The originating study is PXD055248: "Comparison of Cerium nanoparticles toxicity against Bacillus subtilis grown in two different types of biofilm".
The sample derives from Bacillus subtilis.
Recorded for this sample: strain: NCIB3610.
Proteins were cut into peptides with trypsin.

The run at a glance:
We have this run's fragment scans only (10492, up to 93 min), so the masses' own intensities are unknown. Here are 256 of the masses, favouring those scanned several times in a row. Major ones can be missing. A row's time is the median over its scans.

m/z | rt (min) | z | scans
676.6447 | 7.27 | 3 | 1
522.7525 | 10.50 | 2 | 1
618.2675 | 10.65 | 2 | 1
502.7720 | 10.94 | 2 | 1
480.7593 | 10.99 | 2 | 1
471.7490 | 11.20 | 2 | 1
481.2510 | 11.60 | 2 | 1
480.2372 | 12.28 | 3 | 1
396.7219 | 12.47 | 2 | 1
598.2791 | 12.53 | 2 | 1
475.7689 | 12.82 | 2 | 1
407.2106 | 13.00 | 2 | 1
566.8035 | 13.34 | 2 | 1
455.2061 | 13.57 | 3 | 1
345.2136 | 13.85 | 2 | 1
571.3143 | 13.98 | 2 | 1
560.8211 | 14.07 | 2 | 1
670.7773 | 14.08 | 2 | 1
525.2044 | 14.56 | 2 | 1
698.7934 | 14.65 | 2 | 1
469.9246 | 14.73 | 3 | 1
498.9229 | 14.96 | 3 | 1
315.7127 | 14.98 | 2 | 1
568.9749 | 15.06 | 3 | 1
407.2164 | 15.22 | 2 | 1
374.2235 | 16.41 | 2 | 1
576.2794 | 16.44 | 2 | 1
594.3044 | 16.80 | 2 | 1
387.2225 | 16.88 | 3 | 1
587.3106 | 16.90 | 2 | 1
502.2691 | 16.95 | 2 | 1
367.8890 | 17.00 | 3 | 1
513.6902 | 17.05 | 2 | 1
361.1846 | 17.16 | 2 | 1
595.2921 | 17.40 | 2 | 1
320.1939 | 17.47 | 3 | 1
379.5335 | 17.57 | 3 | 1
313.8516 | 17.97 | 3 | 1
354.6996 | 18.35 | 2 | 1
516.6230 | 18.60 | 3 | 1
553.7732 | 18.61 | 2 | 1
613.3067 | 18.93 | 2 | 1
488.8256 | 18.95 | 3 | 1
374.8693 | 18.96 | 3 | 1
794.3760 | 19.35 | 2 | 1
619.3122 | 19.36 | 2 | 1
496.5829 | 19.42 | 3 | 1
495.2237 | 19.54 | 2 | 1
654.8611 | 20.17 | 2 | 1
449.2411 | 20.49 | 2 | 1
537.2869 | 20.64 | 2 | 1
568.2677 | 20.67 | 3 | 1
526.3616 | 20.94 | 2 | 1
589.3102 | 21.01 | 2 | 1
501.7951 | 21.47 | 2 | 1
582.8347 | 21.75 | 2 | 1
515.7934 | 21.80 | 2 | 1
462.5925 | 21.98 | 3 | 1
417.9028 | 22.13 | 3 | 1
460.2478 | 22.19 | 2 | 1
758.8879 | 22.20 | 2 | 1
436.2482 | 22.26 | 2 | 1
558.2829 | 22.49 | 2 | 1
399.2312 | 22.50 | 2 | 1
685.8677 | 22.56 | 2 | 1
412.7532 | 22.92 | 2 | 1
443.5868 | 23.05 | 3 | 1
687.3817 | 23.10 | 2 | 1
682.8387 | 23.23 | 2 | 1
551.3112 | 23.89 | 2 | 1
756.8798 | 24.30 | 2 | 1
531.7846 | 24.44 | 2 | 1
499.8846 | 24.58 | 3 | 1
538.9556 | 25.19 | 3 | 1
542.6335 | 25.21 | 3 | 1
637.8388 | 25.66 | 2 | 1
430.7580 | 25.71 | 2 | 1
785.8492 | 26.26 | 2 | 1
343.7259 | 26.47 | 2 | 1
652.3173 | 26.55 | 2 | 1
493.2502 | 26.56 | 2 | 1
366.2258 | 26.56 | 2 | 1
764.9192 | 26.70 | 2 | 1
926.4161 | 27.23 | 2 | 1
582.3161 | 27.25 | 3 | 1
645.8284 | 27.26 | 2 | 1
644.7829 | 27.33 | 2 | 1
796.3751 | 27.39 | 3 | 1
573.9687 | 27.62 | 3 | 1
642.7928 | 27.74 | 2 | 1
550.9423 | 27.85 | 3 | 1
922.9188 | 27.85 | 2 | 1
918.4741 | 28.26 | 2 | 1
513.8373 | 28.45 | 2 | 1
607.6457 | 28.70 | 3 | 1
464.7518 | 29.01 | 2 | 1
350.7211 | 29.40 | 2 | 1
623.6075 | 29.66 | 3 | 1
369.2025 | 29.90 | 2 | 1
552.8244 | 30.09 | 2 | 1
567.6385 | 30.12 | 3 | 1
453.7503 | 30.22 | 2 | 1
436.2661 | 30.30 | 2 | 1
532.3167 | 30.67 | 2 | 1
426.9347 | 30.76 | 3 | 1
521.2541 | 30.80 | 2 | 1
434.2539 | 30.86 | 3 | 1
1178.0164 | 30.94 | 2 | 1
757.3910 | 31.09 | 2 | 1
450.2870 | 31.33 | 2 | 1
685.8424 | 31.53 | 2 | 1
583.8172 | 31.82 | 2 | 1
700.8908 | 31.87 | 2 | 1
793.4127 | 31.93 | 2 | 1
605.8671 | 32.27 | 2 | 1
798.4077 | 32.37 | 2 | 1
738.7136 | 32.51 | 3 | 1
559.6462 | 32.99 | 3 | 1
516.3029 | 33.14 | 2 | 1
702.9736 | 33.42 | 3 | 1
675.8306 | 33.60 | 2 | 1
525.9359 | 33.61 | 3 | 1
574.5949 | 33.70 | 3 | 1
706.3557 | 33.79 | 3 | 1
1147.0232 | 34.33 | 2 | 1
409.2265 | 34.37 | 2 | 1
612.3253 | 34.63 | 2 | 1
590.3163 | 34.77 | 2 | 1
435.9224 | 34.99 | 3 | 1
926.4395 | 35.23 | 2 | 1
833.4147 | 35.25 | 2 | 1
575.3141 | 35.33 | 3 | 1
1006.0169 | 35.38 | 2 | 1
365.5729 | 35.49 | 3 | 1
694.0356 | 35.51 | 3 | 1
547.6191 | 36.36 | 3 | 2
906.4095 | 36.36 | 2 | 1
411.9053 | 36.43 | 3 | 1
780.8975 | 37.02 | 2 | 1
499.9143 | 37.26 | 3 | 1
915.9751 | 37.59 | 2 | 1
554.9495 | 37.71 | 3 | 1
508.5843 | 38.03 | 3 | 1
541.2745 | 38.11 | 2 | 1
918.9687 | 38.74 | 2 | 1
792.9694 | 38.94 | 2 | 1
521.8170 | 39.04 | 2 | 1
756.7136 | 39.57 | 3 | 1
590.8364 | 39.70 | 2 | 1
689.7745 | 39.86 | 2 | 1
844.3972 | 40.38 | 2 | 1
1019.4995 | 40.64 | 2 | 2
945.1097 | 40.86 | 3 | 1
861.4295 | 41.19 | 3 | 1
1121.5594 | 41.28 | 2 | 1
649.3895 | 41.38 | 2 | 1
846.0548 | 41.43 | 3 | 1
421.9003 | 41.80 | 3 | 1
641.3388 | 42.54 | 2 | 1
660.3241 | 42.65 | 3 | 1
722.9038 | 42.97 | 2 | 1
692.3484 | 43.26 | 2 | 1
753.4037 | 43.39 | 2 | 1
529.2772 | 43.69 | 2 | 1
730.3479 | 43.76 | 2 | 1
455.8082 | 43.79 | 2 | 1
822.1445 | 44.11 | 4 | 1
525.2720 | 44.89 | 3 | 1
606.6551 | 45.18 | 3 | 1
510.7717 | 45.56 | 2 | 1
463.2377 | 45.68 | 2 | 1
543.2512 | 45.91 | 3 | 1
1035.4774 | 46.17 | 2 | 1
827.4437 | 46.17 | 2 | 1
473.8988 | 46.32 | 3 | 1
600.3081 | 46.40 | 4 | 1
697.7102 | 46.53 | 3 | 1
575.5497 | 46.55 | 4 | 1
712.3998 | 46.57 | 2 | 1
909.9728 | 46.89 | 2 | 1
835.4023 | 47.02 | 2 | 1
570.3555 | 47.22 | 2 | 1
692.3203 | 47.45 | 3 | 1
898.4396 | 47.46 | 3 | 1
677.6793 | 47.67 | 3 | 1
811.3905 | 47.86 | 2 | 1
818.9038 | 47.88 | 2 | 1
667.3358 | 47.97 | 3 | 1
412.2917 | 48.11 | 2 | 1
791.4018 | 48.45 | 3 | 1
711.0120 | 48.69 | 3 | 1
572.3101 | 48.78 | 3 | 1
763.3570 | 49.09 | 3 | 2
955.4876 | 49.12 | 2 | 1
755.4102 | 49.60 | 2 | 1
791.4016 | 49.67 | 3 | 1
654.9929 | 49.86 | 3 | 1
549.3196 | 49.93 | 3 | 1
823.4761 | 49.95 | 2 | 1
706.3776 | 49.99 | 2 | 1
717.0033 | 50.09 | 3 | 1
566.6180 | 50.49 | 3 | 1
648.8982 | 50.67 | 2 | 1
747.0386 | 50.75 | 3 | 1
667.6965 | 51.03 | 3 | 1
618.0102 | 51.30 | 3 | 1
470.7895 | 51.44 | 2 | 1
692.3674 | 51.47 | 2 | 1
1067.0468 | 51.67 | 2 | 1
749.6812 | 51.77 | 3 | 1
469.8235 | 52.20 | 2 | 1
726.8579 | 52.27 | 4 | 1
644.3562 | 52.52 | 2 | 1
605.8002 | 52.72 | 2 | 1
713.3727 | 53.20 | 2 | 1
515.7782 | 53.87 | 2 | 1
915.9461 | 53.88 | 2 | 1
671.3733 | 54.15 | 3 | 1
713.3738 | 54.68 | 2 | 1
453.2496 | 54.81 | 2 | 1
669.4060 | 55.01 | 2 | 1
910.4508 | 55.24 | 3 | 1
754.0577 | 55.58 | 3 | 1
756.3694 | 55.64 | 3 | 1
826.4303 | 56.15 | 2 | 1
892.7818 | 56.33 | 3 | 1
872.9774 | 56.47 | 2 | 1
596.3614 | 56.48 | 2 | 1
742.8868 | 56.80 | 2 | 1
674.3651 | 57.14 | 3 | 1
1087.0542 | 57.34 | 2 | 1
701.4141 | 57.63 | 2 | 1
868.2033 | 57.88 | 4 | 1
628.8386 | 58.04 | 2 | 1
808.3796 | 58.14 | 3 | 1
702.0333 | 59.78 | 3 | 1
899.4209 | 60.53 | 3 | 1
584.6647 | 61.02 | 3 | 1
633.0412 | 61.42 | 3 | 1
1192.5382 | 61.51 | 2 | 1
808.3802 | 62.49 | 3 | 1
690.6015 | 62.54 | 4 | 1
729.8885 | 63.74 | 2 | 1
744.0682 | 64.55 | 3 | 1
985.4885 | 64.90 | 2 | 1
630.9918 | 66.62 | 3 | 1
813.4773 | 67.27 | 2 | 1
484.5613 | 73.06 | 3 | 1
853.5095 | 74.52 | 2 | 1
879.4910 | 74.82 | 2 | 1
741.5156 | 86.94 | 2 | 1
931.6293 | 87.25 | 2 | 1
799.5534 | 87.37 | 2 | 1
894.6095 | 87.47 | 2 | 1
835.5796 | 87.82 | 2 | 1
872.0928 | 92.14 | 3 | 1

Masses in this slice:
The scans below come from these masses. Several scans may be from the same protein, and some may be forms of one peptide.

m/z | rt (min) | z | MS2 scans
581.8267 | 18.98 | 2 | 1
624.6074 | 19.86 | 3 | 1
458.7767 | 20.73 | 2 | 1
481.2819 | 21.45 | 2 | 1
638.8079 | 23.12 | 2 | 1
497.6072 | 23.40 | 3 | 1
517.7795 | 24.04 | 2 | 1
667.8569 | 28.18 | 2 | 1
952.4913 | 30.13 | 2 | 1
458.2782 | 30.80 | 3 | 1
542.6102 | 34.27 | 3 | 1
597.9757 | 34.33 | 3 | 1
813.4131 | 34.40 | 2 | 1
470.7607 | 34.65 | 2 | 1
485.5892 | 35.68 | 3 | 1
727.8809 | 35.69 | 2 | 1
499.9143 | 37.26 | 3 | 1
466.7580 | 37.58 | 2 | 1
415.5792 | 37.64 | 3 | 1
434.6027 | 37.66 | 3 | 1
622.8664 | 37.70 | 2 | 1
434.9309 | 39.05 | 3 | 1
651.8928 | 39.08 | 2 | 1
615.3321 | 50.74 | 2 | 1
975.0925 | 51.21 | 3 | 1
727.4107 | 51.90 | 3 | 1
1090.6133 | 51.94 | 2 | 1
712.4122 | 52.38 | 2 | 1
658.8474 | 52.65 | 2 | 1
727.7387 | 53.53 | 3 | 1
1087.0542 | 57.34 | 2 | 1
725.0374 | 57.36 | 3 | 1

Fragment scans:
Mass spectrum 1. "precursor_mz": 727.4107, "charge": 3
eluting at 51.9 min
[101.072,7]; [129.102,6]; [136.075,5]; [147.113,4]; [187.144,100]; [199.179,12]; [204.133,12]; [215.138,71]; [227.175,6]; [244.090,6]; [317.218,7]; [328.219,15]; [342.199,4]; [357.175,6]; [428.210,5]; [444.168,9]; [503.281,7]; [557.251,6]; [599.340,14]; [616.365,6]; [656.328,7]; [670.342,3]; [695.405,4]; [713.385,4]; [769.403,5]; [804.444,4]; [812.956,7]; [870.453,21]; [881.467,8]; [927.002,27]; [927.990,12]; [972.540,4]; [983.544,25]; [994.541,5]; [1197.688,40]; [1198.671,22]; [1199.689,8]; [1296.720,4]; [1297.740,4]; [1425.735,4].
Peak labels: 147.113 is y1, 204.133 is y2, 317.218 is y3, 503.281 is y5, 616.365 is y6, 972.540 is y9, 1197.688 is y11, 599.340 is y11^2, 812.956 is y15^2, 870.453 is y16^2, 927.002 is y17^2, 215.138 is b2, 328.219 is b3, 983.544 is b9, 129.102 is y1-H2O, 804.444 is y15-NH3^2, 187.144 is a2, 199.179 is internal-LI-CO, 227.175 is internal-LI, 342.199 is internal-ILD, 357.175 is internal-LDQ, 428.210 is internal-LDQA, 444.168 is internal-DQAE, 695.405 is internal-PKENLL, 101.072 is imm(Q)
Peptide matches:
* TLILDQAEVPKENLLGEIGK: 99%

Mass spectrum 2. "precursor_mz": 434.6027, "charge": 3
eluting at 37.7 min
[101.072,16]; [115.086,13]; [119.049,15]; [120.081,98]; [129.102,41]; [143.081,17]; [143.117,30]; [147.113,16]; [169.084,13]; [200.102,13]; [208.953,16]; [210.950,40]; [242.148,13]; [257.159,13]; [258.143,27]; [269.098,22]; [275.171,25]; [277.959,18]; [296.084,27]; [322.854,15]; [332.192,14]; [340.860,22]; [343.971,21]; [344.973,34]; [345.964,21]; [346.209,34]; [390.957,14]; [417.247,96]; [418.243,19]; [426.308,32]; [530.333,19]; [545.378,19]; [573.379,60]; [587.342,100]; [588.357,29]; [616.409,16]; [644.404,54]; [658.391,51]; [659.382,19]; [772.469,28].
Peak labels: 147.113 is y1, 275.171 is y2, 346.209 is y3, 417.247 is y4, 530.333 is y5, 587.342 is y6, 658.391 is y7, 426.308 is b4, 573.379 is b5, 644.404 is b6, 772.469 is b8, 129.102 is y1-H2O, 258.143 is y2-NH3, 257.159 is y5-NH3^2, 545.378 is a5, 115.086 is internal-AA-CO, 143.081 is internal-AA, 200.102 is internal-AQ, 242.148 is internal-AGL, 101.072 is imm(Q), 120.081 is imm(F)
Peptide matches:
* KIALFAAGLAAQK: 99%

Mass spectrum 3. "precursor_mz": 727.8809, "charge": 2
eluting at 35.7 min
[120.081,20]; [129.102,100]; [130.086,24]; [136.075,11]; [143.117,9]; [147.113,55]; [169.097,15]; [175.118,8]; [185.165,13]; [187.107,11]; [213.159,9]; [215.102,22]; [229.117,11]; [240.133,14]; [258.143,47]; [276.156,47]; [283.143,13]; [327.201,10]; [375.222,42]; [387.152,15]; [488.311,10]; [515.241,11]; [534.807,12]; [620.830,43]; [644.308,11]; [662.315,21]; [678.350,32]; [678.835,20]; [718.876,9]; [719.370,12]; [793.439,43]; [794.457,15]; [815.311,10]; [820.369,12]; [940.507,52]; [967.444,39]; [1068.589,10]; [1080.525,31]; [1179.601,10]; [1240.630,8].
Peak labels: 147.113 is y1, 276.156 is y2, 375.222 is y3, 488.311 is y4, 793.439 is y7, 940.507 is y8, 1068.589 is y9, 534.807 is y9^2, 620.830 is y11^2, 678.350 is y12^2, 215.102 is b2, 387.152 is b4, 515.241 is b5, 662.315 is b6, 820.369 is b8, 967.444 is b9, 1080.525 is b10, 1179.601 is b11, 129.102 is y1-H2O, 130.086 is y1-NH3, 258.143 is y2-H2O, 644.308 is b6-H2O, 187.107 is a2, 718.876 is precursor-H2O^2, 719.370 is precursor-NH3^2, 185.165 is internal-IV-CO, 213.159 is internal-IV, 229.117 is internal-VE, 120.081 is imm(F)
Peptide matches:
* VDGDKFSAFIVEK: 99%

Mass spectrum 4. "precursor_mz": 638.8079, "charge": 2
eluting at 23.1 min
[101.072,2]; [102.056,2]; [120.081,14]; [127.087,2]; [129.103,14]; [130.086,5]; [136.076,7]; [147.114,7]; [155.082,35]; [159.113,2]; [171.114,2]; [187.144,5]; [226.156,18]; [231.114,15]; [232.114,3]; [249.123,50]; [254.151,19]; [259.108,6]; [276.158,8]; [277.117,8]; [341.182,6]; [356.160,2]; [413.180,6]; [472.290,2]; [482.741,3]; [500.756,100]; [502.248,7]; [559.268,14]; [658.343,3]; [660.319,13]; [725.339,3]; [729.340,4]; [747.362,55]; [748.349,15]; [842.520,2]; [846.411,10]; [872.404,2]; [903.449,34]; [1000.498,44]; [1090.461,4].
Peak labels: 147.114 is y1, 276.158 is y2, 502.248 is y4, 559.268 is y5, 660.319 is y6, 747.362 is y7, 846.411 is y8, 903.449 is y9, 1000.498 is y10, 500.756 is y10^2, 277.117 is b2, 872.404 is b9, 129.103 is y1-H2O, 130.086 is y1-NH3, 729.340 is y7-H2O, 259.108 is b2-H2O, 356.160 is b3-H2O, 413.180 is b4-H2O, 102.056 is a1, 249.123 is a2, 127.087 is internal-PG-CO, 155.082 is internal-PG, 254.151 is internal-PGV, 341.182 is internal-PGVS, 120.081 is imm(F)
Peptide matches:
* EFPGVSTGPEEK: 99%

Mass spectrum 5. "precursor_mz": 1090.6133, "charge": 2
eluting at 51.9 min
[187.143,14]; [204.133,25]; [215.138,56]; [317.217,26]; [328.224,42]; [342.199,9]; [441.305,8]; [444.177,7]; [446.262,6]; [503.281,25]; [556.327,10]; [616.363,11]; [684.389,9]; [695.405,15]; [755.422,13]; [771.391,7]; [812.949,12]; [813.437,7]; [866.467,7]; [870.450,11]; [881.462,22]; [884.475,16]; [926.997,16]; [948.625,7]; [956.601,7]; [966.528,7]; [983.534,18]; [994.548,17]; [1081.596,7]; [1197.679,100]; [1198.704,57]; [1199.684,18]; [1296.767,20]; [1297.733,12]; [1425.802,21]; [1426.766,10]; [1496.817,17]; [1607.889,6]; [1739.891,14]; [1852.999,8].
The same neutral mass as scan 1, at another charge and at about the same time. Shared peaks include that scan's y2, y3, y5, y6, y11, y15^2, y16^2 and y17^2.
Peak labels: 204.133 is y2, 317.217 is y3, 446.262 is y4, 503.281 is y5, 616.363 is y6, 1197.679 is y11, 1296.767 is y12, 1425.802 is y13, 1496.817 is y14, 812.949 is y15^2, 1739.891 is y16, 870.450 is y16^2, 1852.999 is y17, 926.997 is y17^2, 215.138 is b2, 328.224 is b3, 441.305 is b4, 556.327 is b5, 684.389 is b6, 755.422 is b7, 884.475 is b8, 983.534 is b9, 1607.889 is y15-NH3, 866.467 is b8-H2O, 966.528 is b9-NH3, 187.143 is a2, 1081.596 is precursor-H2O^2, 342.199 is internal-ILD, 695.405 is internal-PKENLL
Peptide matches:
* TLILDQAEVPKENLLGEIGK: 99%

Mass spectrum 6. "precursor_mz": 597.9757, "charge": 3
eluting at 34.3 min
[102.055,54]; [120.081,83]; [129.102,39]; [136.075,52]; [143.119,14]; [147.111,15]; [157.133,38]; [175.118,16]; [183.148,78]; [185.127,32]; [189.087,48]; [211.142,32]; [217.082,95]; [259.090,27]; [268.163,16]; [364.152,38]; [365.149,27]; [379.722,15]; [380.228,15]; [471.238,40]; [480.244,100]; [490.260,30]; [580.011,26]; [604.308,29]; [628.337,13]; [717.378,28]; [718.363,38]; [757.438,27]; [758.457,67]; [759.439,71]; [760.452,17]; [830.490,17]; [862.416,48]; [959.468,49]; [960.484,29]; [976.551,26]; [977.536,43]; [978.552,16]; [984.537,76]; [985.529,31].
Peak labels: 147.111 is y1, 718.363 is y8, 862.416 is y10, 959.468 is y11, 185.127 is b2, 490.260 is b5, 129.102 is y1-H2O, 471.238 is y11-H2O^2, 157.133 is a2, 102.055 is imm(E), 136.075 is imm(Y)
Peptide matches:
* IAAYALTEPGSGSDALGAK: 90%

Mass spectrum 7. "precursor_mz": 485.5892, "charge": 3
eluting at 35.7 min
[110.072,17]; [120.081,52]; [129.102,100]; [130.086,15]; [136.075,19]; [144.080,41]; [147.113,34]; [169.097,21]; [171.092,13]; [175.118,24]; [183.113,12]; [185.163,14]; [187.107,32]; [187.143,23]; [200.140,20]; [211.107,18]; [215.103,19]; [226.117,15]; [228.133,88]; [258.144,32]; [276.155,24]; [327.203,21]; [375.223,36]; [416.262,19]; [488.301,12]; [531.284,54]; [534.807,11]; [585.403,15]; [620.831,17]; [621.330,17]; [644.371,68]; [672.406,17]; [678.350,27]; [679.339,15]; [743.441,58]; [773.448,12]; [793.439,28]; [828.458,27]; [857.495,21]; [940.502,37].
The same neutral mass as scan 3, at another charge and at about the same time. Recurring here: scan 3's b2, y1, y2, y3, y7, y9^2, y11^2 and y12^2.
Peak labels: 147.113 is y1, 276.155 is y2, 375.223 is y3, 793.439 is y7, 534.807 is y9^2, 620.831 is y11^2, 678.350 is y12^2, 215.103 is b2, 129.102 is y1-H2O, 130.086 is y1-NH3, 258.144 is y2-H2O, 187.107 is a2, 120.081 is imm(F), 621.330 is y11^2+i
Peptide matches:
* VDGDKFSAFIVEK: 99%
Likely interfering peptide: LNVLDLQR (2+), giving 175.118 is y1, 228.133 is b2, 327.203 is b3, 416.262 is y3, 531.284 is y4, 644.371 is y5, 743.441 is y6

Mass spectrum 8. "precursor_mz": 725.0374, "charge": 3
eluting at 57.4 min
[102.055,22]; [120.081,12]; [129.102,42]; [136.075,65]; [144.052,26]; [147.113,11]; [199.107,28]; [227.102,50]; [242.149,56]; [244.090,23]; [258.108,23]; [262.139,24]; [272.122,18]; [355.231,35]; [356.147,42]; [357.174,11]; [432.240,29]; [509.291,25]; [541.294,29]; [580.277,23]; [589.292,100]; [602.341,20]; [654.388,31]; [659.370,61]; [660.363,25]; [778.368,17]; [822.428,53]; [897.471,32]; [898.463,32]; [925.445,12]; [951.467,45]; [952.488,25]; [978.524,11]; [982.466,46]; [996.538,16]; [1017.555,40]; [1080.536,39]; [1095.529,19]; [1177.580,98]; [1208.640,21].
Peak labels: 147.113 is y1, 262.139 is y2, 432.240 is y4, 602.341 is y6, 659.370 is y7, 822.428 is y8, 951.467 is y9, 1080.536 is y10, 1177.580 is y11, 589.292 is y11^2, 258.108 is b3, 541.294 is b6, 654.388 is b7, 897.471 is b10, 996.538 is b11, 129.102 is y1-H2O, 580.277 is y11-H2O^2, 978.524 is b11-H2O, 199.107 is internal-PE-CO, 227.102 is internal-PE, 242.149 is internal-LGA, 355.231 is internal-LLGA, 356.147 is internal-PEE, 357.174 is internal-GELG, 102.055 is imm(E), 136.075 is imm(Y)
Peptide matches:
* AGELGLLGADVPEEYGGLGLDK: 99%

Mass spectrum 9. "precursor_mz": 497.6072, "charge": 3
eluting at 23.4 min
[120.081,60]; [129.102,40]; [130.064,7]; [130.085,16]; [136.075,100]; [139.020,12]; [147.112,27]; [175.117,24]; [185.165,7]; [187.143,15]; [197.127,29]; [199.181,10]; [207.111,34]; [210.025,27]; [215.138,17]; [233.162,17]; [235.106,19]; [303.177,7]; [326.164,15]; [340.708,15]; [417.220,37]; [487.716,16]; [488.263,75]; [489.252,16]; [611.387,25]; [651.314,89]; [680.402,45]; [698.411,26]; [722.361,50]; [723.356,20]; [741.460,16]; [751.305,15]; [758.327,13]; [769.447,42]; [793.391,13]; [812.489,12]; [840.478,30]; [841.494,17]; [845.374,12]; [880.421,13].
Peak labels: 175.117 is y1, 303.177 is y2, 417.220 is y3, 488.263 is y4, 651.314 is y5, 326.164 is y5^2, 722.361 is y6, 793.391 is y7, 880.421 is y8, 611.387 is b5, 698.411 is b6, 769.447 is b7, 840.478 is b8, 120.081 is b2-NH3^2, 680.402 is b6-H2O, 340.708 is b6-H2O^2, 741.460 is a7, 812.489 is a8, 207.111 is internal-AY-CO, 235.106 is internal-AY, 136.075 is imm(Y)
Peptide matches:
* RVIELSAAYANQR: 99%

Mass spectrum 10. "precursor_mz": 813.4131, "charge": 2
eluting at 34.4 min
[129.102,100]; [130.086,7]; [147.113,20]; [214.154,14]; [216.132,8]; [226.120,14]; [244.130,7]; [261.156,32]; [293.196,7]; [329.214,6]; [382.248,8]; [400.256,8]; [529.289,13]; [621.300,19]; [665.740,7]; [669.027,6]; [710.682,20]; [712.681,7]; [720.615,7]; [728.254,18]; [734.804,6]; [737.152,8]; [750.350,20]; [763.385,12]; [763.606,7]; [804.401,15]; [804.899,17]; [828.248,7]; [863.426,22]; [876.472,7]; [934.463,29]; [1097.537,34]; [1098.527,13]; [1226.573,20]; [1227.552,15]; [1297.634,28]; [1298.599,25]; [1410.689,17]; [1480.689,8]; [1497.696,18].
Peak labels: 147.113 is y1, 261.156 is y2, 621.300 is y5, 750.350 is y6, 863.426 is y7, 934.463 is y8, 1097.537 is y9, 1226.573 is y10, 1297.634 is y11, 1410.689 is y12, 1497.696 is y13, 216.132 is b2, 329.214 is b3, 400.256 is b4, 529.289 is b5, 763.385 is b7, 876.472 is b8, 129.102 is y1-H2O, 130.086 is y1-NH3, 244.130 is y2-NH3, 1480.689 is y13-NH3, 382.248 is b4-H2O, 804.401 is precursor-H2O^2, 804.899 is precursor-NH3^2
Peptide matches:
* KSIAEYAIEC[+57.0215]SLNK: 99%

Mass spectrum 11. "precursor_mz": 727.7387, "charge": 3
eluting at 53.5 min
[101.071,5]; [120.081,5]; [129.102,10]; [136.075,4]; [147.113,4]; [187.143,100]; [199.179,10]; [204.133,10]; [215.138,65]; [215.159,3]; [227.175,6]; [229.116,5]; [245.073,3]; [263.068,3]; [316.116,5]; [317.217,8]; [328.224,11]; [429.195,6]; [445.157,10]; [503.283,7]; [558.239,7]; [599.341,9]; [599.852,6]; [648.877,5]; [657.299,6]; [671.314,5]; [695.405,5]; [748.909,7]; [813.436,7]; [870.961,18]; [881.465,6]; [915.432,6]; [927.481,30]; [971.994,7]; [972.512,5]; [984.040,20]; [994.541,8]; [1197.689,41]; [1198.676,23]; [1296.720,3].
Compared with scan 5, this peptide measures about 0.98 Da heavier. Shared peaks include that scan's b2, b3, y2, y3, y5 and y11. Moved by the same mass, divided by the ion's charge: scan 5's y15^2 to 813.436, y16^2 to 870.961, y17^2 to 927.481.
Peak labels: 147.113 is y1, 204.133 is y2, 317.217 is y3, 503.283 is y5, 1197.689 is y11, 599.341 is y11^2, 648.877 is y12^2, 748.909 is y14^2, 813.436 is y15^2, 870.961 is y16^2, 927.481 is y17^2, 984.040 is y18^2, 215.138 is b2, 328.224 is b3, 129.102 is y1-H2O, 187.143 is a2, 199.179 is internal-LI-CO, 227.175 is internal-LI, 229.116 is internal-LD, 429.195 is internal-LDQ[+0.9840]A, 445.157 is internal-DQ[+0.9840]AE, 695.405 is internal-PKENLL
Peptide matches:
* TLILDQ[+0.9840]AEVPKENLLGEIGK: 98%

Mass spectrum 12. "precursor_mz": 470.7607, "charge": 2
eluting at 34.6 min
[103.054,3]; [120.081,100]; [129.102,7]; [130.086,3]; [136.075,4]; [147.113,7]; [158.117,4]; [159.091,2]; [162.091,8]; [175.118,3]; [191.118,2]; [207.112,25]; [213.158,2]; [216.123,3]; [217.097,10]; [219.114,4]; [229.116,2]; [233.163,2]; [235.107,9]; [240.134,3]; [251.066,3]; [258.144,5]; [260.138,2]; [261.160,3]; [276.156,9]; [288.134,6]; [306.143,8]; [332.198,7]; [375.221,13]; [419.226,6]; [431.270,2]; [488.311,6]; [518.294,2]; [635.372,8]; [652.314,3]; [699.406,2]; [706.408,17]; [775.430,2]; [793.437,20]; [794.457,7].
Compared with scan 7, the neutral mass is about 514.24 Da lighter. Shared peaks include that scan's y1, y2, y3 and y7.
Peak labels: 147.113 is y1, 276.156 is y2, 375.221 is y3, 488.311 is y4, 635.372 is y5, 706.408 is y6, 793.437 is y7, 235.107 is b2, 306.143 is b3, 129.102 is y1-H2O, 130.086 is y1-NH3, 258.144 is y2-H2O, 775.430 is y7-H2O, 217.097 is b2-H2O, 288.134 is b3-H2O, 207.112 is a2, 191.118 is internal-AF-CO, 213.158 is internal-IV, 219.114 is internal-AF, 229.116 is internal-VE, 233.163 is internal-FI-CO, 261.160 is internal-FI, 332.198 is internal-AFI, 419.226 is internal-SAFI, 120.081 is imm(F)
Peptide matches:
* FSAFIVEK: 99%

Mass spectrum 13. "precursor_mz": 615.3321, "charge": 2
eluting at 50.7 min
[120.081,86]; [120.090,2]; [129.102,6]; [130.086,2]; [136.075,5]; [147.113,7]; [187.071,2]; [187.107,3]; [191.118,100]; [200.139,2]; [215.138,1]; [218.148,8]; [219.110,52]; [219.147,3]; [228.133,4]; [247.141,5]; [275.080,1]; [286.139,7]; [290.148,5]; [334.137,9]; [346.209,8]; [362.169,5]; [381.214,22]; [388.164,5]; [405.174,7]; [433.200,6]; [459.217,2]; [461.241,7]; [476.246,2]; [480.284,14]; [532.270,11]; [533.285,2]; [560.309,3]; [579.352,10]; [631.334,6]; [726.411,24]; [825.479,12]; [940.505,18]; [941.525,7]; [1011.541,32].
Peak labels: 147.113 is y1, 218.148 is y2, 381.214 is y3, 480.284 is y4, 579.352 is y5, 726.411 is y6, 825.479 is y7, 940.505 is y8, 1011.541 is y9, 219.110 is b2, 290.148 is b3, 405.174 is b4, 129.102 is y1-H2O, 130.086 is y1-NH3, 200.139 is y2-H2O, 191.118 is a2, 187.071 is internal-AD, 219.147 is internal-VF-CO, 247.141 is internal-VF, 286.139 is internal-ADV, 334.137 is internal-FAD, 346.209 is internal-VFV, 362.169 is internal-DVF, 120.081 is imm(F), 136.075 is imm(Y)
Peptide matches:
* AFADVFVVYAK: 99%

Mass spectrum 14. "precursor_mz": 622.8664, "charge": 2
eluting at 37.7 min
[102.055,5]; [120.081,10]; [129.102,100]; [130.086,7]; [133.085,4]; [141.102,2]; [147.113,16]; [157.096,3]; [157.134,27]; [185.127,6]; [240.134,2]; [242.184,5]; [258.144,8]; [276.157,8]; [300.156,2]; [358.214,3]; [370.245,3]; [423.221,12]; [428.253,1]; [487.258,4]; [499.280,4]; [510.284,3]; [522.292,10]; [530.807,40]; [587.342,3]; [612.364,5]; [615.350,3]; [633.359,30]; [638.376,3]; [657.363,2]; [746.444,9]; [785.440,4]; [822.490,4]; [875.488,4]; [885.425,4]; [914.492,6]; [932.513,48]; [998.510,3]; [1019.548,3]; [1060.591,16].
Peak labels: 147.113 is y1, 276.157 is y2, 423.221 is y3, 633.359 is y5, 746.444 is y6, 875.488 is y7, 932.513 is y8, 1060.591 is y9, 530.807 is y9^2, 587.342 is y10^2, 185.127 is b2, 370.245 is b4, 499.280 is b5, 612.364 is b6, 129.102 is y1-H2O, 130.086 is y1-NH3, 258.144 is y2-H2O, 615.350 is y5-H2O, 914.492 is y8-H2O, 522.292 is y9-NH3^2, 157.134 is a2, 242.184 is internal-LK, 300.156 is internal-GEL, 358.214 is internal-PLF, 428.253 is internal-LKGE, 487.258 is internal-PLFE, 102.055 is imm(E), 120.081 is imm(F)
Peptide matches:
* ALKGELPLFEK: 99%

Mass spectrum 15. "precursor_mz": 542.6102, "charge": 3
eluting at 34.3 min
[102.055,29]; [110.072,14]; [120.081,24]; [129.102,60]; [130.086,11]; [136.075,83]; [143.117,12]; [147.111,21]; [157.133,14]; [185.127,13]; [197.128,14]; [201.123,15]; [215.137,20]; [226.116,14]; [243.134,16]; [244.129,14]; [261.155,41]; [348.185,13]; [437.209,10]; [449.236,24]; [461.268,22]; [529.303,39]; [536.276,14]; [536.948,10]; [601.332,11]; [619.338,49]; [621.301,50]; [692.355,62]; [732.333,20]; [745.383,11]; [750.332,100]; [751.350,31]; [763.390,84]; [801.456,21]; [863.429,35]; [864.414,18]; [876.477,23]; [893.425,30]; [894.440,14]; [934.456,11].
Same neutral mass as scan 10, in a different charge state and at about the same time. Recurring here: scan 10's b7, b8, y1, y2, y5, y6, y7 and y8.
Peak labels: 147.111 is y1, 261.155 is y2, 461.268 is y4, 621.301 is y5, 750.332 is y6, 863.429 is y7, 934.456 is y8, 692.355 is b6, 763.390 is b7, 876.477 is b8, 129.102 is y1-H2O, 130.086 is y1-NH3, 244.129 is y2-NH3, 732.333 is y6-H2O, 745.383 is b7-H2O, 157.133 is internal-IA-CO, 185.127 is internal-IA, 201.123 is internal-SI, 215.137 is internal-IE-CO, 243.134 is internal-IE, 102.055 is imm(E), 136.075 is imm(Y)
Peptide matches:
* KSIAEYAIEC[+57.0215]SLNK: 99%

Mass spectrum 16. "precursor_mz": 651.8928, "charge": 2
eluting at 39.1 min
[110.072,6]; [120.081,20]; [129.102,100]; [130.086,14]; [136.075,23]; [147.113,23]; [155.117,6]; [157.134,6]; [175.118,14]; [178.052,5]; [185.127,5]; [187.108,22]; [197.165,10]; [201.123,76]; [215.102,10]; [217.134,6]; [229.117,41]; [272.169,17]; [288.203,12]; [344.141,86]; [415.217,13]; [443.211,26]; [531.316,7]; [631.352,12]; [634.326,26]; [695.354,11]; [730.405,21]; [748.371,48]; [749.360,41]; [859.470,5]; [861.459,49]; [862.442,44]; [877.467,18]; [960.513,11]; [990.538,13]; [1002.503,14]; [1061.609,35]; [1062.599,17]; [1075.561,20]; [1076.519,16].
Peak labels: 147.113 is y1, 531.316 is y5, 730.405 is y8, 877.467 is y9, 1061.609 is y11, 129.102 is y1-H2O, 130.086 is y1-NH3, 120.081 is imm(F)
Peptide matches:
* KIALFAAGLAAQ[+0.9840]K: 85%

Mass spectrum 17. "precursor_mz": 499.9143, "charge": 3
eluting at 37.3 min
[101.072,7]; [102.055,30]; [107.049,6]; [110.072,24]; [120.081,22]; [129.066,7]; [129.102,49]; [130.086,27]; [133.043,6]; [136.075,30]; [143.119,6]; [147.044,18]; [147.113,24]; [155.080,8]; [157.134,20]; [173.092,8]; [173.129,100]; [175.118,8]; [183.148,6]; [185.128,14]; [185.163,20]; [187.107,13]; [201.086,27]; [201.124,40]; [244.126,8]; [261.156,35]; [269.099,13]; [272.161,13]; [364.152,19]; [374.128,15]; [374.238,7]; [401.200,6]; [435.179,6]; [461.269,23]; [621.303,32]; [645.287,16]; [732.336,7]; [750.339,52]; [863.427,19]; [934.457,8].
Against scan 15, this peptide measures about 128.09 Da lighter. Recurring here: that scan's y1, y2, y4, y5, y6, y7 and y8.
Peak labels: 147.113 is y1, 261.156 is y2, 374.238 is y3, 461.269 is y4, 621.303 is y5, 750.339 is y6, 863.427 is y7, 934.457 is y8, 201.124 is b2, 272.161 is b3, 401.200 is b4, 129.102 is y1-H2O, 130.086 is y1-NH3, 244.126 is y2-NH3, 732.336 is y6-H2O, 173.129 is a2, 157.134 is internal-IA-CO, 173.092 is internal-AE-CO, 185.128 is internal-IA, 201.086 is internal-AE, 364.152 is internal-AEY, 102.055 is imm(E), 133.043 is imm(C(cam)), 136.075 is imm(Y)
Peptide matches:
* SIAEYAIEC[+57.0215]SLNK: 99%

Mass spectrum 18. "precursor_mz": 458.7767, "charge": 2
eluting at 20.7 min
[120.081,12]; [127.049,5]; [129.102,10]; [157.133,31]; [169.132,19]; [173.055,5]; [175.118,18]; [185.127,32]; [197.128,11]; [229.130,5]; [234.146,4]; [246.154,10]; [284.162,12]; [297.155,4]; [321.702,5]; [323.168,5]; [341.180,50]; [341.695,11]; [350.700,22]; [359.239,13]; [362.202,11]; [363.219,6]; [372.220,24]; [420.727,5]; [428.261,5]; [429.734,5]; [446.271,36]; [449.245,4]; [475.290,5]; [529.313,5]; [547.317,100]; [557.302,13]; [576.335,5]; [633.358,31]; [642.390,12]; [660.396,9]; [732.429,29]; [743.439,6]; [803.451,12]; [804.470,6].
Peak labels: 234.146 is y2, 362.202 is y4, 475.290 is y5, 576.335 is y6, 633.358 is y7, 732.429 is y8, 803.451 is y9, 185.127 is b2, 129.102 is y1-H2O, 157.133 is a2
Peptide matches:
* LAVGTIGASK: 99%

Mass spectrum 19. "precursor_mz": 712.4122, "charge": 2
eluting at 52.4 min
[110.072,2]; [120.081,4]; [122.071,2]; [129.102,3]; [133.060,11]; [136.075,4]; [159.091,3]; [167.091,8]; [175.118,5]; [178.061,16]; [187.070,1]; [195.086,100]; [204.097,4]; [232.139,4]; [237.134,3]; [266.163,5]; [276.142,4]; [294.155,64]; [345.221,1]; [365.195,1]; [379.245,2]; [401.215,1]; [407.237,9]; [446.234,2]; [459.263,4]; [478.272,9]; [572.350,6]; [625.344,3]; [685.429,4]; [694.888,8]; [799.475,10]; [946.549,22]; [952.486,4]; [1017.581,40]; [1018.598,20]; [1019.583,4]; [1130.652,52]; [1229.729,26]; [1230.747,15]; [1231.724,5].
Peak labels: 175.118 is y1, 232.139 is y2, 345.221 is y3, 459.263 is y4, 572.350 is y5, 685.429 is y6, 799.475 is y7, 946.549 is y8, 1017.581 is y9, 1130.652 is y10, 1229.729 is y11, 195.086 is b2, 294.155 is b3, 407.237 is b4, 478.272 is b5, 625.344 is b6, 276.142 is b3-H2O, 167.091 is a2, 266.163 is a3, 379.245 is a4, 237.134 is internal-HV, 446.234 is internal-IAFN, 110.072 is imm(H), 120.081 is imm(F)
Peptide matches:
* GHVIAFNILNIGR: 99%

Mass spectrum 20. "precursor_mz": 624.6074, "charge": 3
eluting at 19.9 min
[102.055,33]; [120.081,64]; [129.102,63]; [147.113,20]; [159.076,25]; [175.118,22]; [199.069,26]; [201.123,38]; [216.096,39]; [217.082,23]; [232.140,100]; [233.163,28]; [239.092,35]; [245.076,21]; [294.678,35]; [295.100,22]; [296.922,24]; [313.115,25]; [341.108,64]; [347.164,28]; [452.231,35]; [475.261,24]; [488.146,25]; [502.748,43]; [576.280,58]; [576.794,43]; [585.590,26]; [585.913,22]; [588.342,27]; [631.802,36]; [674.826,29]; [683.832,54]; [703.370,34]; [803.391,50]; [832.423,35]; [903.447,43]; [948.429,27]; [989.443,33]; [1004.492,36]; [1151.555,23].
Peak labels: 175.118 is y1, 232.140 is y2, 347.164 is y3, 475.261 is y4, 588.342 is y5, 294.678 is y5^2, 703.370 is y6, 832.423 is y7, 903.447 is y8, 452.231 is y8^2, 1004.492 is y9, 502.748 is y9^2, 1151.555 is y10, 576.280 is y10^2, 683.832 is y12^2, 245.076 is b2, 631.802 is y11-NH3^2, 674.826 is y12-H2O^2, 341.108 is b3-H2O, 488.146 is b4-H2O, 102.055 is a1, 217.082 is a2, 216.096 is internal-SQ, 120.081 is imm(F)
Peptide matches:
* EDNM[+15.9949]SQFTAEDLKDGR: 99%

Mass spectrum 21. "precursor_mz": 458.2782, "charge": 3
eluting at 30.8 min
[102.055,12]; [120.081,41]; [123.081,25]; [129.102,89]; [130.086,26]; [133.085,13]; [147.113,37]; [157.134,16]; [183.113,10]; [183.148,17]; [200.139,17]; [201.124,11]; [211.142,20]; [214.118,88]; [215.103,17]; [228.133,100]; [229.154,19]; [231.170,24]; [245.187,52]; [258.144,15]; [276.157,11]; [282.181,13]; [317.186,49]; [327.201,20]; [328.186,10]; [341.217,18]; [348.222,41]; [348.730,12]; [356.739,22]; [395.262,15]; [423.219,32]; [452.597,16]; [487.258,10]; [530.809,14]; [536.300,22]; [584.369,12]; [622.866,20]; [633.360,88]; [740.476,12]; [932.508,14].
Relative to scan 14, this peptide measures about 128.09 Da heavier. Recurring here: that scan's y1, y2, y3, y5, y8 and y9^2.
Peak labels: 147.113 is y1, 276.157 is y2, 423.219 is y3, 536.300 is y4, 633.360 is y5, 317.186 is y5^2, 932.508 is y8, 530.809 is y9^2, 622.866 is y11^2, 200.139 is b2, 740.476 is b7, 129.102 is y1-H2O, 130.086 is y1-NH3, 258.144 is y2-H2O, 183.113 is b2-NH3, 452.597 is precursor-NH3^3, 487.258 is internal-PLFE, 102.055 is imm(E), 120.081 is imm(F)
Peptide matches:
* KALKGELPLFEK: 99%

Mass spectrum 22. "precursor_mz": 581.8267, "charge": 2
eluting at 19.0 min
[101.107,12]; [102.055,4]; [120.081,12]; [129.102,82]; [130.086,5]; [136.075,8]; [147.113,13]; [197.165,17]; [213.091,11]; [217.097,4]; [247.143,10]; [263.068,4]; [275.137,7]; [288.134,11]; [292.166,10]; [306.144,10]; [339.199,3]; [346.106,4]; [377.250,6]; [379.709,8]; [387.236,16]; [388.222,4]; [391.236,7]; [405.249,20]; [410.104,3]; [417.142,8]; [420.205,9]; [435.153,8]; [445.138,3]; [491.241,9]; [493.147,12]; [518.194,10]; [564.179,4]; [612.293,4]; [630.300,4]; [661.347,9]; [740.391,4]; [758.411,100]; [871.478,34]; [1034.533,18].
Peak labels: 147.113 is y1, 420.205 is y4, 491.241 is y5, 661.347 is y7, 758.411 is y8, 379.709 is y8^2, 871.478 is y9, 1034.533 is y10, 292.166 is b2, 405.249 is b3, 129.102 is y1-H2O, 130.086 is y1-NH3, 740.391 is y8-H2O, 275.137 is b2-NH3, 387.236 is b3-H2O, 388.222 is b3-NH3, 101.107 is a1, 377.250 is a3, 339.199 is internal-PGLA, 102.055 is imm(E), 136.075 is imm(Y)
Peptide matches:
* KYLPGLASGEK: 99%

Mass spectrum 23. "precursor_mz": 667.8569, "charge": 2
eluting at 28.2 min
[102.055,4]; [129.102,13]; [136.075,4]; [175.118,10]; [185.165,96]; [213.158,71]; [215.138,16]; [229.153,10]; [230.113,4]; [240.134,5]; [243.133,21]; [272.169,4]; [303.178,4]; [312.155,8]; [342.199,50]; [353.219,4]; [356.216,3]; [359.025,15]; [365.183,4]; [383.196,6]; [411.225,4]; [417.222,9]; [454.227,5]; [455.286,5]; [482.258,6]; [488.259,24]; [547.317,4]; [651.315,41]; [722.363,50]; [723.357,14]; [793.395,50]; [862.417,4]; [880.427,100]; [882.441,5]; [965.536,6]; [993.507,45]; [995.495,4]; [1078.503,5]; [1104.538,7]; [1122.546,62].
Compared with scan 9, the neutral mass is about 156.10 Da lighter. Shared peaks include scan 9's y1, y2, y3, y4, y5, y6, y7 and y8. Moved by the same mass: that scan's b5 to 455.286 (b4 here).
Peak labels: 175.118 is y1, 303.178 is y2, 417.222 is y3, 488.259 is y4, 651.315 is y5, 722.363 is y6, 793.395 is y7, 880.427 is y8, 993.507 is y9, 1122.546 is y10, 213.158 is b2, 342.199 is b3, 455.286 is b4, 862.417 is y8-H2O, 1104.538 is y10-H2O, 185.165 is a2, 215.138 is internal-IE-CO, 230.113 is internal-SAA, 243.133 is internal-IE, 356.216 is internal-IEL, 102.055 is imm(E), 136.075 is imm(Y)
Peptide matches:
* VIELSAAYANQR: 99%

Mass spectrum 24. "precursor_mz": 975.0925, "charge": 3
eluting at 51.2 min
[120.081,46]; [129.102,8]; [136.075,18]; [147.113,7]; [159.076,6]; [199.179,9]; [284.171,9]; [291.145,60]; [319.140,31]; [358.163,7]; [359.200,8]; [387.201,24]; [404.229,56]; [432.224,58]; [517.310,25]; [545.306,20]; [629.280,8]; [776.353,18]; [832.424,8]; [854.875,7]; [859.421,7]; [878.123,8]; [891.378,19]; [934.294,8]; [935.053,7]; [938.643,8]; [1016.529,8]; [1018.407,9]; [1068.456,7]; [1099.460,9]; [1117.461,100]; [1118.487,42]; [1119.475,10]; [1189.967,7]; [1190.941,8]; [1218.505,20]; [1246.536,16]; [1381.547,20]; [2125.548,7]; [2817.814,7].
Peak labels: 147.113 is y1, 284.171 is y2, 629.280 is y5, 776.353 is y6, 891.378 is y7, 1117.461 is y9, 1218.505 is y10, 1018.407 is y16^2, 1189.967 is y19^2, 1246.536 is y20^2, 319.140 is b4, 432.224 is b5, 545.306 is b6, 129.102 is y1-H2O, 1099.460 is y9-H2O, 291.145 is a4, 404.229 is a5, 517.310 is a6, 120.081 is imm(F), 136.075 is imm(Y)
Peptide matches:
* GGGFLIEDVTYDQM[+15.9949]YTPEDFTDEHK: 90%

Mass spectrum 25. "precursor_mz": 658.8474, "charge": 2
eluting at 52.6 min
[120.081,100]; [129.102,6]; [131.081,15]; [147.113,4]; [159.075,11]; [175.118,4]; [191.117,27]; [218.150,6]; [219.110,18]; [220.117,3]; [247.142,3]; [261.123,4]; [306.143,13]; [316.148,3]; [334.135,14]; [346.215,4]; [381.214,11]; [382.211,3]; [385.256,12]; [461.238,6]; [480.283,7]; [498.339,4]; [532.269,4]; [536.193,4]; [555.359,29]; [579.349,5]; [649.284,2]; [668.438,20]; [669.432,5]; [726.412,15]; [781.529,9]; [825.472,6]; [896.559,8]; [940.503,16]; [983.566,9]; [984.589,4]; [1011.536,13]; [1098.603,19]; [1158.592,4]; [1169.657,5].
Relative to scan 13, this peptide measures about 87.03 Da heavier. The peaks in common include that scan's y2, y3, y4, y5, y6, y7, y8 and y9. Shifted by that mass: scan 13's b2 to 306.143 (b3 here).
Peak labels: 147.113 is y1, 218.150 is y2, 381.214 is y3, 480.283 is y4, 579.349 is y5, 726.412 is y6, 825.472 is y7, 940.503 is y8, 1011.536 is y9, 1158.592 is y10, 159.075 is b2, 306.143 is b3, 129.102 is y1-H2O, 131.081 is a2, 191.117 is internal-AF-CO, 219.110 is internal-AF, 247.142 is internal-VF, 334.135 is internal-FAD, 461.238 is internal-DVFV, 120.081 is imm(F)
Peptide matches:
* SAFADVFVVYAK: 99%

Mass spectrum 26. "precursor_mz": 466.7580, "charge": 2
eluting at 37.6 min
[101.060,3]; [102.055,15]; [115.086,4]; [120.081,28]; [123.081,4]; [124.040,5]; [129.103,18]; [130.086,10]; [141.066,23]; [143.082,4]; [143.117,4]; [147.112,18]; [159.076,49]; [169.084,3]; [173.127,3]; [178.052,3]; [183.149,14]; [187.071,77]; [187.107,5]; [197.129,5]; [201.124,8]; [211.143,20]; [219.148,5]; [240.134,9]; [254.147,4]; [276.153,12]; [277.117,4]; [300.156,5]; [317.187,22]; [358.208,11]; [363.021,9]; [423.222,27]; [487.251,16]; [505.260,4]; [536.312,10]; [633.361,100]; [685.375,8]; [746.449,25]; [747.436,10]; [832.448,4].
Compared with scan 14, the neutral mass is about 312.22 Da lighter. The peaks in common include that scan's y1, y2, y3, y5 and y6.
Peak labels: 147.112 is y1, 276.153 is y2, 423.222 is y3, 536.312 is y4, 633.361 is y5, 317.187 is y5^2, 746.449 is y6, 187.071 is b2, 300.156 is b3, 129.103 is y1-H2O, 130.086 is y1-NH3, 159.076 is a2, 183.149 is internal-LP-CO, 211.143 is internal-LP, 277.117 is internal-FE, 487.251 is internal-PLFE, 102.055 is imm(E), 120.081 is imm(F)
Peptide matches:
* GELPLFEK: 99%

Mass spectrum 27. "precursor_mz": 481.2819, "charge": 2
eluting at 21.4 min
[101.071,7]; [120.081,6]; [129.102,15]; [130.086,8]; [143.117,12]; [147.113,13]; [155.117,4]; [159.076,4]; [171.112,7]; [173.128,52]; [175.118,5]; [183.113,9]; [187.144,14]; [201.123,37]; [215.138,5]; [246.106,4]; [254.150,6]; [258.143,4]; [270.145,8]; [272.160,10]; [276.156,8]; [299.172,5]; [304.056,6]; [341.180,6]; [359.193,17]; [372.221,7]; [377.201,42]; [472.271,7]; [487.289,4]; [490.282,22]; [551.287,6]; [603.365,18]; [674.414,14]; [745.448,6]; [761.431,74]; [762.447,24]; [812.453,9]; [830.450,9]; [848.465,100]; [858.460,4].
Peak labels: 147.113 is y1, 276.156 is y2, 377.201 is y3, 490.282 is y4, 603.365 is y5, 674.414 is y6, 761.431 is y7, 848.465 is y8, 201.123 is b2, 359.193 is b4, 472.271 is b5, 129.102 is y1-H2O, 130.086 is y1-NH3, 258.143 is y2-H2O, 372.221 is y7-H2O^2, 830.450 is y8-H2O, 183.113 is b2-H2O, 270.145 is b3-H2O, 341.180 is b4-H2O, 173.128 is a2, 159.076 is internal-SA, 187.144 is internal-IT-CO, 215.138 is internal-IT, 246.106 is internal-SSA, 254.150 is internal-SAL-H2O, 272.160 is internal-SAL
Peptide matches:
* ISSALITEK: 99%

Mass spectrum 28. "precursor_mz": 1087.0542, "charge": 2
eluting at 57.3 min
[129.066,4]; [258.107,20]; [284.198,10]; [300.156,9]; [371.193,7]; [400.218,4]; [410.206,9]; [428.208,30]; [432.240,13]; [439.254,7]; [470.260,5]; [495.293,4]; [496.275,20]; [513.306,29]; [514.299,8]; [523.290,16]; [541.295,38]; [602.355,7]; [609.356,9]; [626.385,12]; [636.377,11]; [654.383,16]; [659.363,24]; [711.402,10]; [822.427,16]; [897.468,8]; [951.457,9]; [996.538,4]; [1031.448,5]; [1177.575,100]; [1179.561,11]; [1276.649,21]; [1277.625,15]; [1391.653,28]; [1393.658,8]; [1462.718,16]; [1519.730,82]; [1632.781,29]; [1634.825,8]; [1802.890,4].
Same neutral mass as scan 8, in a different charge state and at about the same time. Recurring here: that scan's b7, b10, b11, y4, y6, y7, y8 and y11.
Peak labels: 432.240 is y4, 602.355 is y6, 659.363 is y7, 822.427 is y8, 1177.575 is y11, 1276.649 is y12, 1391.653 is y13, 1462.718 is y14, 1519.730 is y15, 1632.781 is y16, 1802.890 is y18, 129.066 is b2, 258.107 is b3, 371.193 is b4, 428.208 is b5, 541.295 is b6, 654.383 is b7, 711.402 is b8, 897.468 is b10, 996.538 is b11, 410.206 is b5-H2O, 523.290 is b6-H2O, 636.377 is b7-H2O, 400.218 is a5, 513.306 is a6, 626.385 is a7, 284.198 is internal-LGL, 300.156 is internal-GEL
Peptide matches:
* AGELGLLGADVPEEYGGLGLDK: 99%

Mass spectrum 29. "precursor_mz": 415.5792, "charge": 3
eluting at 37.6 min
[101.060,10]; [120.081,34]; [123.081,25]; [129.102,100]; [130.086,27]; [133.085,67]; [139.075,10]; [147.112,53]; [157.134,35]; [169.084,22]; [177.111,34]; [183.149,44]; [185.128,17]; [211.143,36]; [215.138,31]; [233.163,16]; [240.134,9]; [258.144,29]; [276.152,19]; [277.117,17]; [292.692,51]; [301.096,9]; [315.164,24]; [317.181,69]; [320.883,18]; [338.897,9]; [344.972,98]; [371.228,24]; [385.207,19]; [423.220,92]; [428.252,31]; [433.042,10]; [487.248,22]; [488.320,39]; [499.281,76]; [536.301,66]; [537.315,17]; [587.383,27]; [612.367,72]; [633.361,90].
Same neutral mass as scan 14, at another charge and at about the same time. The peaks in common include that scan's b2, b5, b6, y1, y2, y3 and y5.
Peak labels: 147.112 is y1, 276.152 is y2, 423.220 is y3, 536.301 is y4, 633.361 is y5, 317.181 is y5^2, 185.128 is b2, 499.281 is b5, 612.367 is b6, 129.102 is y1-H2O, 130.086 is y1-NH3, 258.144 is y2-H2O, 177.111 is b4-NH3^2, 157.134 is a2, 183.149 is internal-LP-CO, 211.143 is internal-LP, 277.117 is internal-FE, 315.164 is internal-KGE, 487.248 is internal-PLFE, 120.081 is imm(F)
Peptide matches:
* ALKGELPLFEK: 99%

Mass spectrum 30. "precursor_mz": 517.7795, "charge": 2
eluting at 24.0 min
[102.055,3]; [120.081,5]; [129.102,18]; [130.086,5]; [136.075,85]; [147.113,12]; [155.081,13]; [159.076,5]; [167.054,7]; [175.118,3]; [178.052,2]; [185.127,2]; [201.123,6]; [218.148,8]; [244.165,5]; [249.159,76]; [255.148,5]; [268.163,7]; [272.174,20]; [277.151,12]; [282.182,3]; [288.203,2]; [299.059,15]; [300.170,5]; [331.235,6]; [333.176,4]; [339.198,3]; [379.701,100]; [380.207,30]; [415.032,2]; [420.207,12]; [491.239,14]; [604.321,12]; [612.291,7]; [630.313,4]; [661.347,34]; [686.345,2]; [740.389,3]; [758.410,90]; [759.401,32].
Relative to scan 22, the neutral mass is about 128.09 Da lighter. Recurring here: scan 22's y1, y4, y5, y7, y8 and y8^2. Shifted by that mass: that scan's b3 to 277.151 (b2 here).
Peak labels: 147.113 is y1, 333.176 is y3, 420.207 is y4, 491.239 is y5, 604.321 is y6, 661.347 is y7, 758.410 is y8, 379.701 is y8^2, 277.151 is b2, 759.401 is b8, 129.102 is y1-H2O, 130.086 is y1-NH3, 740.389 is y8-H2O, 249.159 is a2, 155.081 is internal-PG, 159.076 is internal-AS, 185.127 is internal-LA, 268.163 is internal-LPG, 339.198 is internal-PGLA, 102.055 is imm(E), 136.075 is imm(Y)
Peptide matches:
* YLPGLASGEK: 99%

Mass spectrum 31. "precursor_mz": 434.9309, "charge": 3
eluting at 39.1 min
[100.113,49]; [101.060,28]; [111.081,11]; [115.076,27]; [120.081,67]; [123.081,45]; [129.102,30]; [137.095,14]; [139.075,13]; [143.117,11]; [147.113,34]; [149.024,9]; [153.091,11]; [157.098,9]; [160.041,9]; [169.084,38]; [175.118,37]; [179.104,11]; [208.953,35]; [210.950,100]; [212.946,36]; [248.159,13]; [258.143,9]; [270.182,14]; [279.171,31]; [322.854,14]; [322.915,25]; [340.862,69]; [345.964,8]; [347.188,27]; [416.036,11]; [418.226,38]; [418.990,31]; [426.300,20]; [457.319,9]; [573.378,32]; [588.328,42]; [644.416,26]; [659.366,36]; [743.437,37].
Compared with scan 2, the neutral mass is about 0.98 Da heavier. The peaks in common include scan 2's b4, b5, b6 and y1. Moved by the same mass: that scan's y3 to 347.188, y4 to 418.226, y6 to 588.328, y7 to 659.366.
Peak labels: 147.113 is y1, 347.188 is y3, 418.226 is y4, 588.328 is y6, 659.366 is y7, 426.300 is b4, 573.378 is b5, 644.416 is b6, 129.102 is y1-H2O, 258.143 is y2-H2O, 120.081 is imm(F)
Peptide matches:
* KIALFAAGLAAQ[+0.9840]K: 98%

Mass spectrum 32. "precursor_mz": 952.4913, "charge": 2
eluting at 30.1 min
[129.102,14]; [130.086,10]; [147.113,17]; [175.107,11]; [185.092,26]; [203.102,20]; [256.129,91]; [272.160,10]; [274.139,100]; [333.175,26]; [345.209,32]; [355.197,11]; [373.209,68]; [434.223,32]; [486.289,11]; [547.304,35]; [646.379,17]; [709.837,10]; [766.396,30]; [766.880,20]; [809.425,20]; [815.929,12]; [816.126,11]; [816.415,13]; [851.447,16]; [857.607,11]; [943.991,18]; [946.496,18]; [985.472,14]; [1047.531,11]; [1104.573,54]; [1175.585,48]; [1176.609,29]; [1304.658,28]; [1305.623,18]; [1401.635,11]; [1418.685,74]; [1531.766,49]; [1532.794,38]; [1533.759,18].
Peak labels: 147.113 is y1, 333.175 is y3, 434.223 is y4, 547.304 is y5, 646.379 is y6, 809.425 is y7, 946.496 is y8, 1047.531 is y9, 1104.573 is y10, 1175.585 is y11, 1304.658 is y12, 1418.685 is y13, 709.837 is y13^2, 1531.766 is y14, 766.396 is y14^2, 815.929 is y15^2, 851.447 is y16^2, 203.102 is b2, 274.139 is b3, 373.209 is b4, 486.289 is b5, 129.102 is y1-H2O, 130.086 is y1-NH3, 185.092 is b2-H2O, 256.129 is b3-H2O, 355.197 is b4-H2O, 175.107 is a2, 943.991 is precursor-NH3^2, 272.160 is internal-TAV
Peptide matches:
* TTAVLNEAGTHYVLTGEK: 99%

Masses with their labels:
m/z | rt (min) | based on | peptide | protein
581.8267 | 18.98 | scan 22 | KYLPGLASGEK | fadE
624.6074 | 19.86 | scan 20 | EDNM[+15.9949]SQFTAEDLKDGR | fadE
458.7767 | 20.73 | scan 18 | LAVGTIGASK | fadE
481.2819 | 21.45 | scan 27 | ISSALITEK | fadE
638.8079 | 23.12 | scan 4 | EFPGVSTGPEEK | fadE
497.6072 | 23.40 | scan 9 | RVIELSAAYANQR | fadE
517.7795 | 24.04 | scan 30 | YLPGLASGEK | fadE
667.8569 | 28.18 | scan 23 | VIELSAAYANQR | fadE
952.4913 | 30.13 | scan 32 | TTAVLNEAGTHYVLTGEK | fadE
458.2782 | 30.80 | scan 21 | KALKGELPLFEK | fadE
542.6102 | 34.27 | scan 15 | KSIAEYAIEC[+57.0215]SLNK | fadE
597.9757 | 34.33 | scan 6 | IAAYALTEPGSGSDALGAK | fadE
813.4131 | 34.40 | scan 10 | KSIAEYAIEC[+57.0215]SLNK | fadE
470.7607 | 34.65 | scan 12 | FSAFIVEK | fadE
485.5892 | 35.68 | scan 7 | VDGDKFSAFIVEK | fadE
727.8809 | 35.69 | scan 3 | VDGDKFSAFIVEK | fadE
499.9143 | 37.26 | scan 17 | SIAEYAIEC[+57.0215]SLNK | fadE
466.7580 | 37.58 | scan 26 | GELPLFEK | fadE
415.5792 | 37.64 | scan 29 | ALKGELPLFEK | fadE
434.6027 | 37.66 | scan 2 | KIALFAAGLAAQK | fadE
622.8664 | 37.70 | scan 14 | ALKGELPLFEK | fadE
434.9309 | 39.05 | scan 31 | KIALFAAGLAAQ[+0.9840]K | fadE
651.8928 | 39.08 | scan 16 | KIALFAAGLAAQ[+0.9840]K | fadE
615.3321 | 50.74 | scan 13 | AFADVFVVYAK | fadE
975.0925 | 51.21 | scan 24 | GGGFLIEDVTYDQM[+15.9949]YTPEDFTDEHK | fadE
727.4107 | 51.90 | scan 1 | TLILDQAEVPKENLLGEIGK | fadE
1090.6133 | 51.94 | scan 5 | TLILDQAEVPKENLLGEIGK | fadE
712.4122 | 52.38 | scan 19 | GHVIAFNILNIGR | fadE
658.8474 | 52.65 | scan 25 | SAFADVFVVYAK | fadE
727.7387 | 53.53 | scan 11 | TLILDQ[+0.9840]AEVPKENLLGEIGK | fadE
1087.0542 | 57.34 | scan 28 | AGELGLLGADVPEEYGGLGLDK | fadE
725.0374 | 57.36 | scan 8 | AGELGLLGADVPEEYGGLGLDK | fadE

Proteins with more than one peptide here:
- Scans 1, 2, 3, 4, 5, 6, 7, 8, 9, 10, 11, 12, 13, 14, 15, 16, 17, 18, 19, 20, 21, 22, 23, 24, 25, 26, 27, 28, 29, 30, 31 and 32: 24 peptides of Probable acyl-CoA dehydrogenase (fadE, O32176). These scans cover residues 11-35, 71-101, 134-181, 187-223, 234-266, 269-291, 330-345, 349-362, 422-433 and 466-478 of its 594 residues.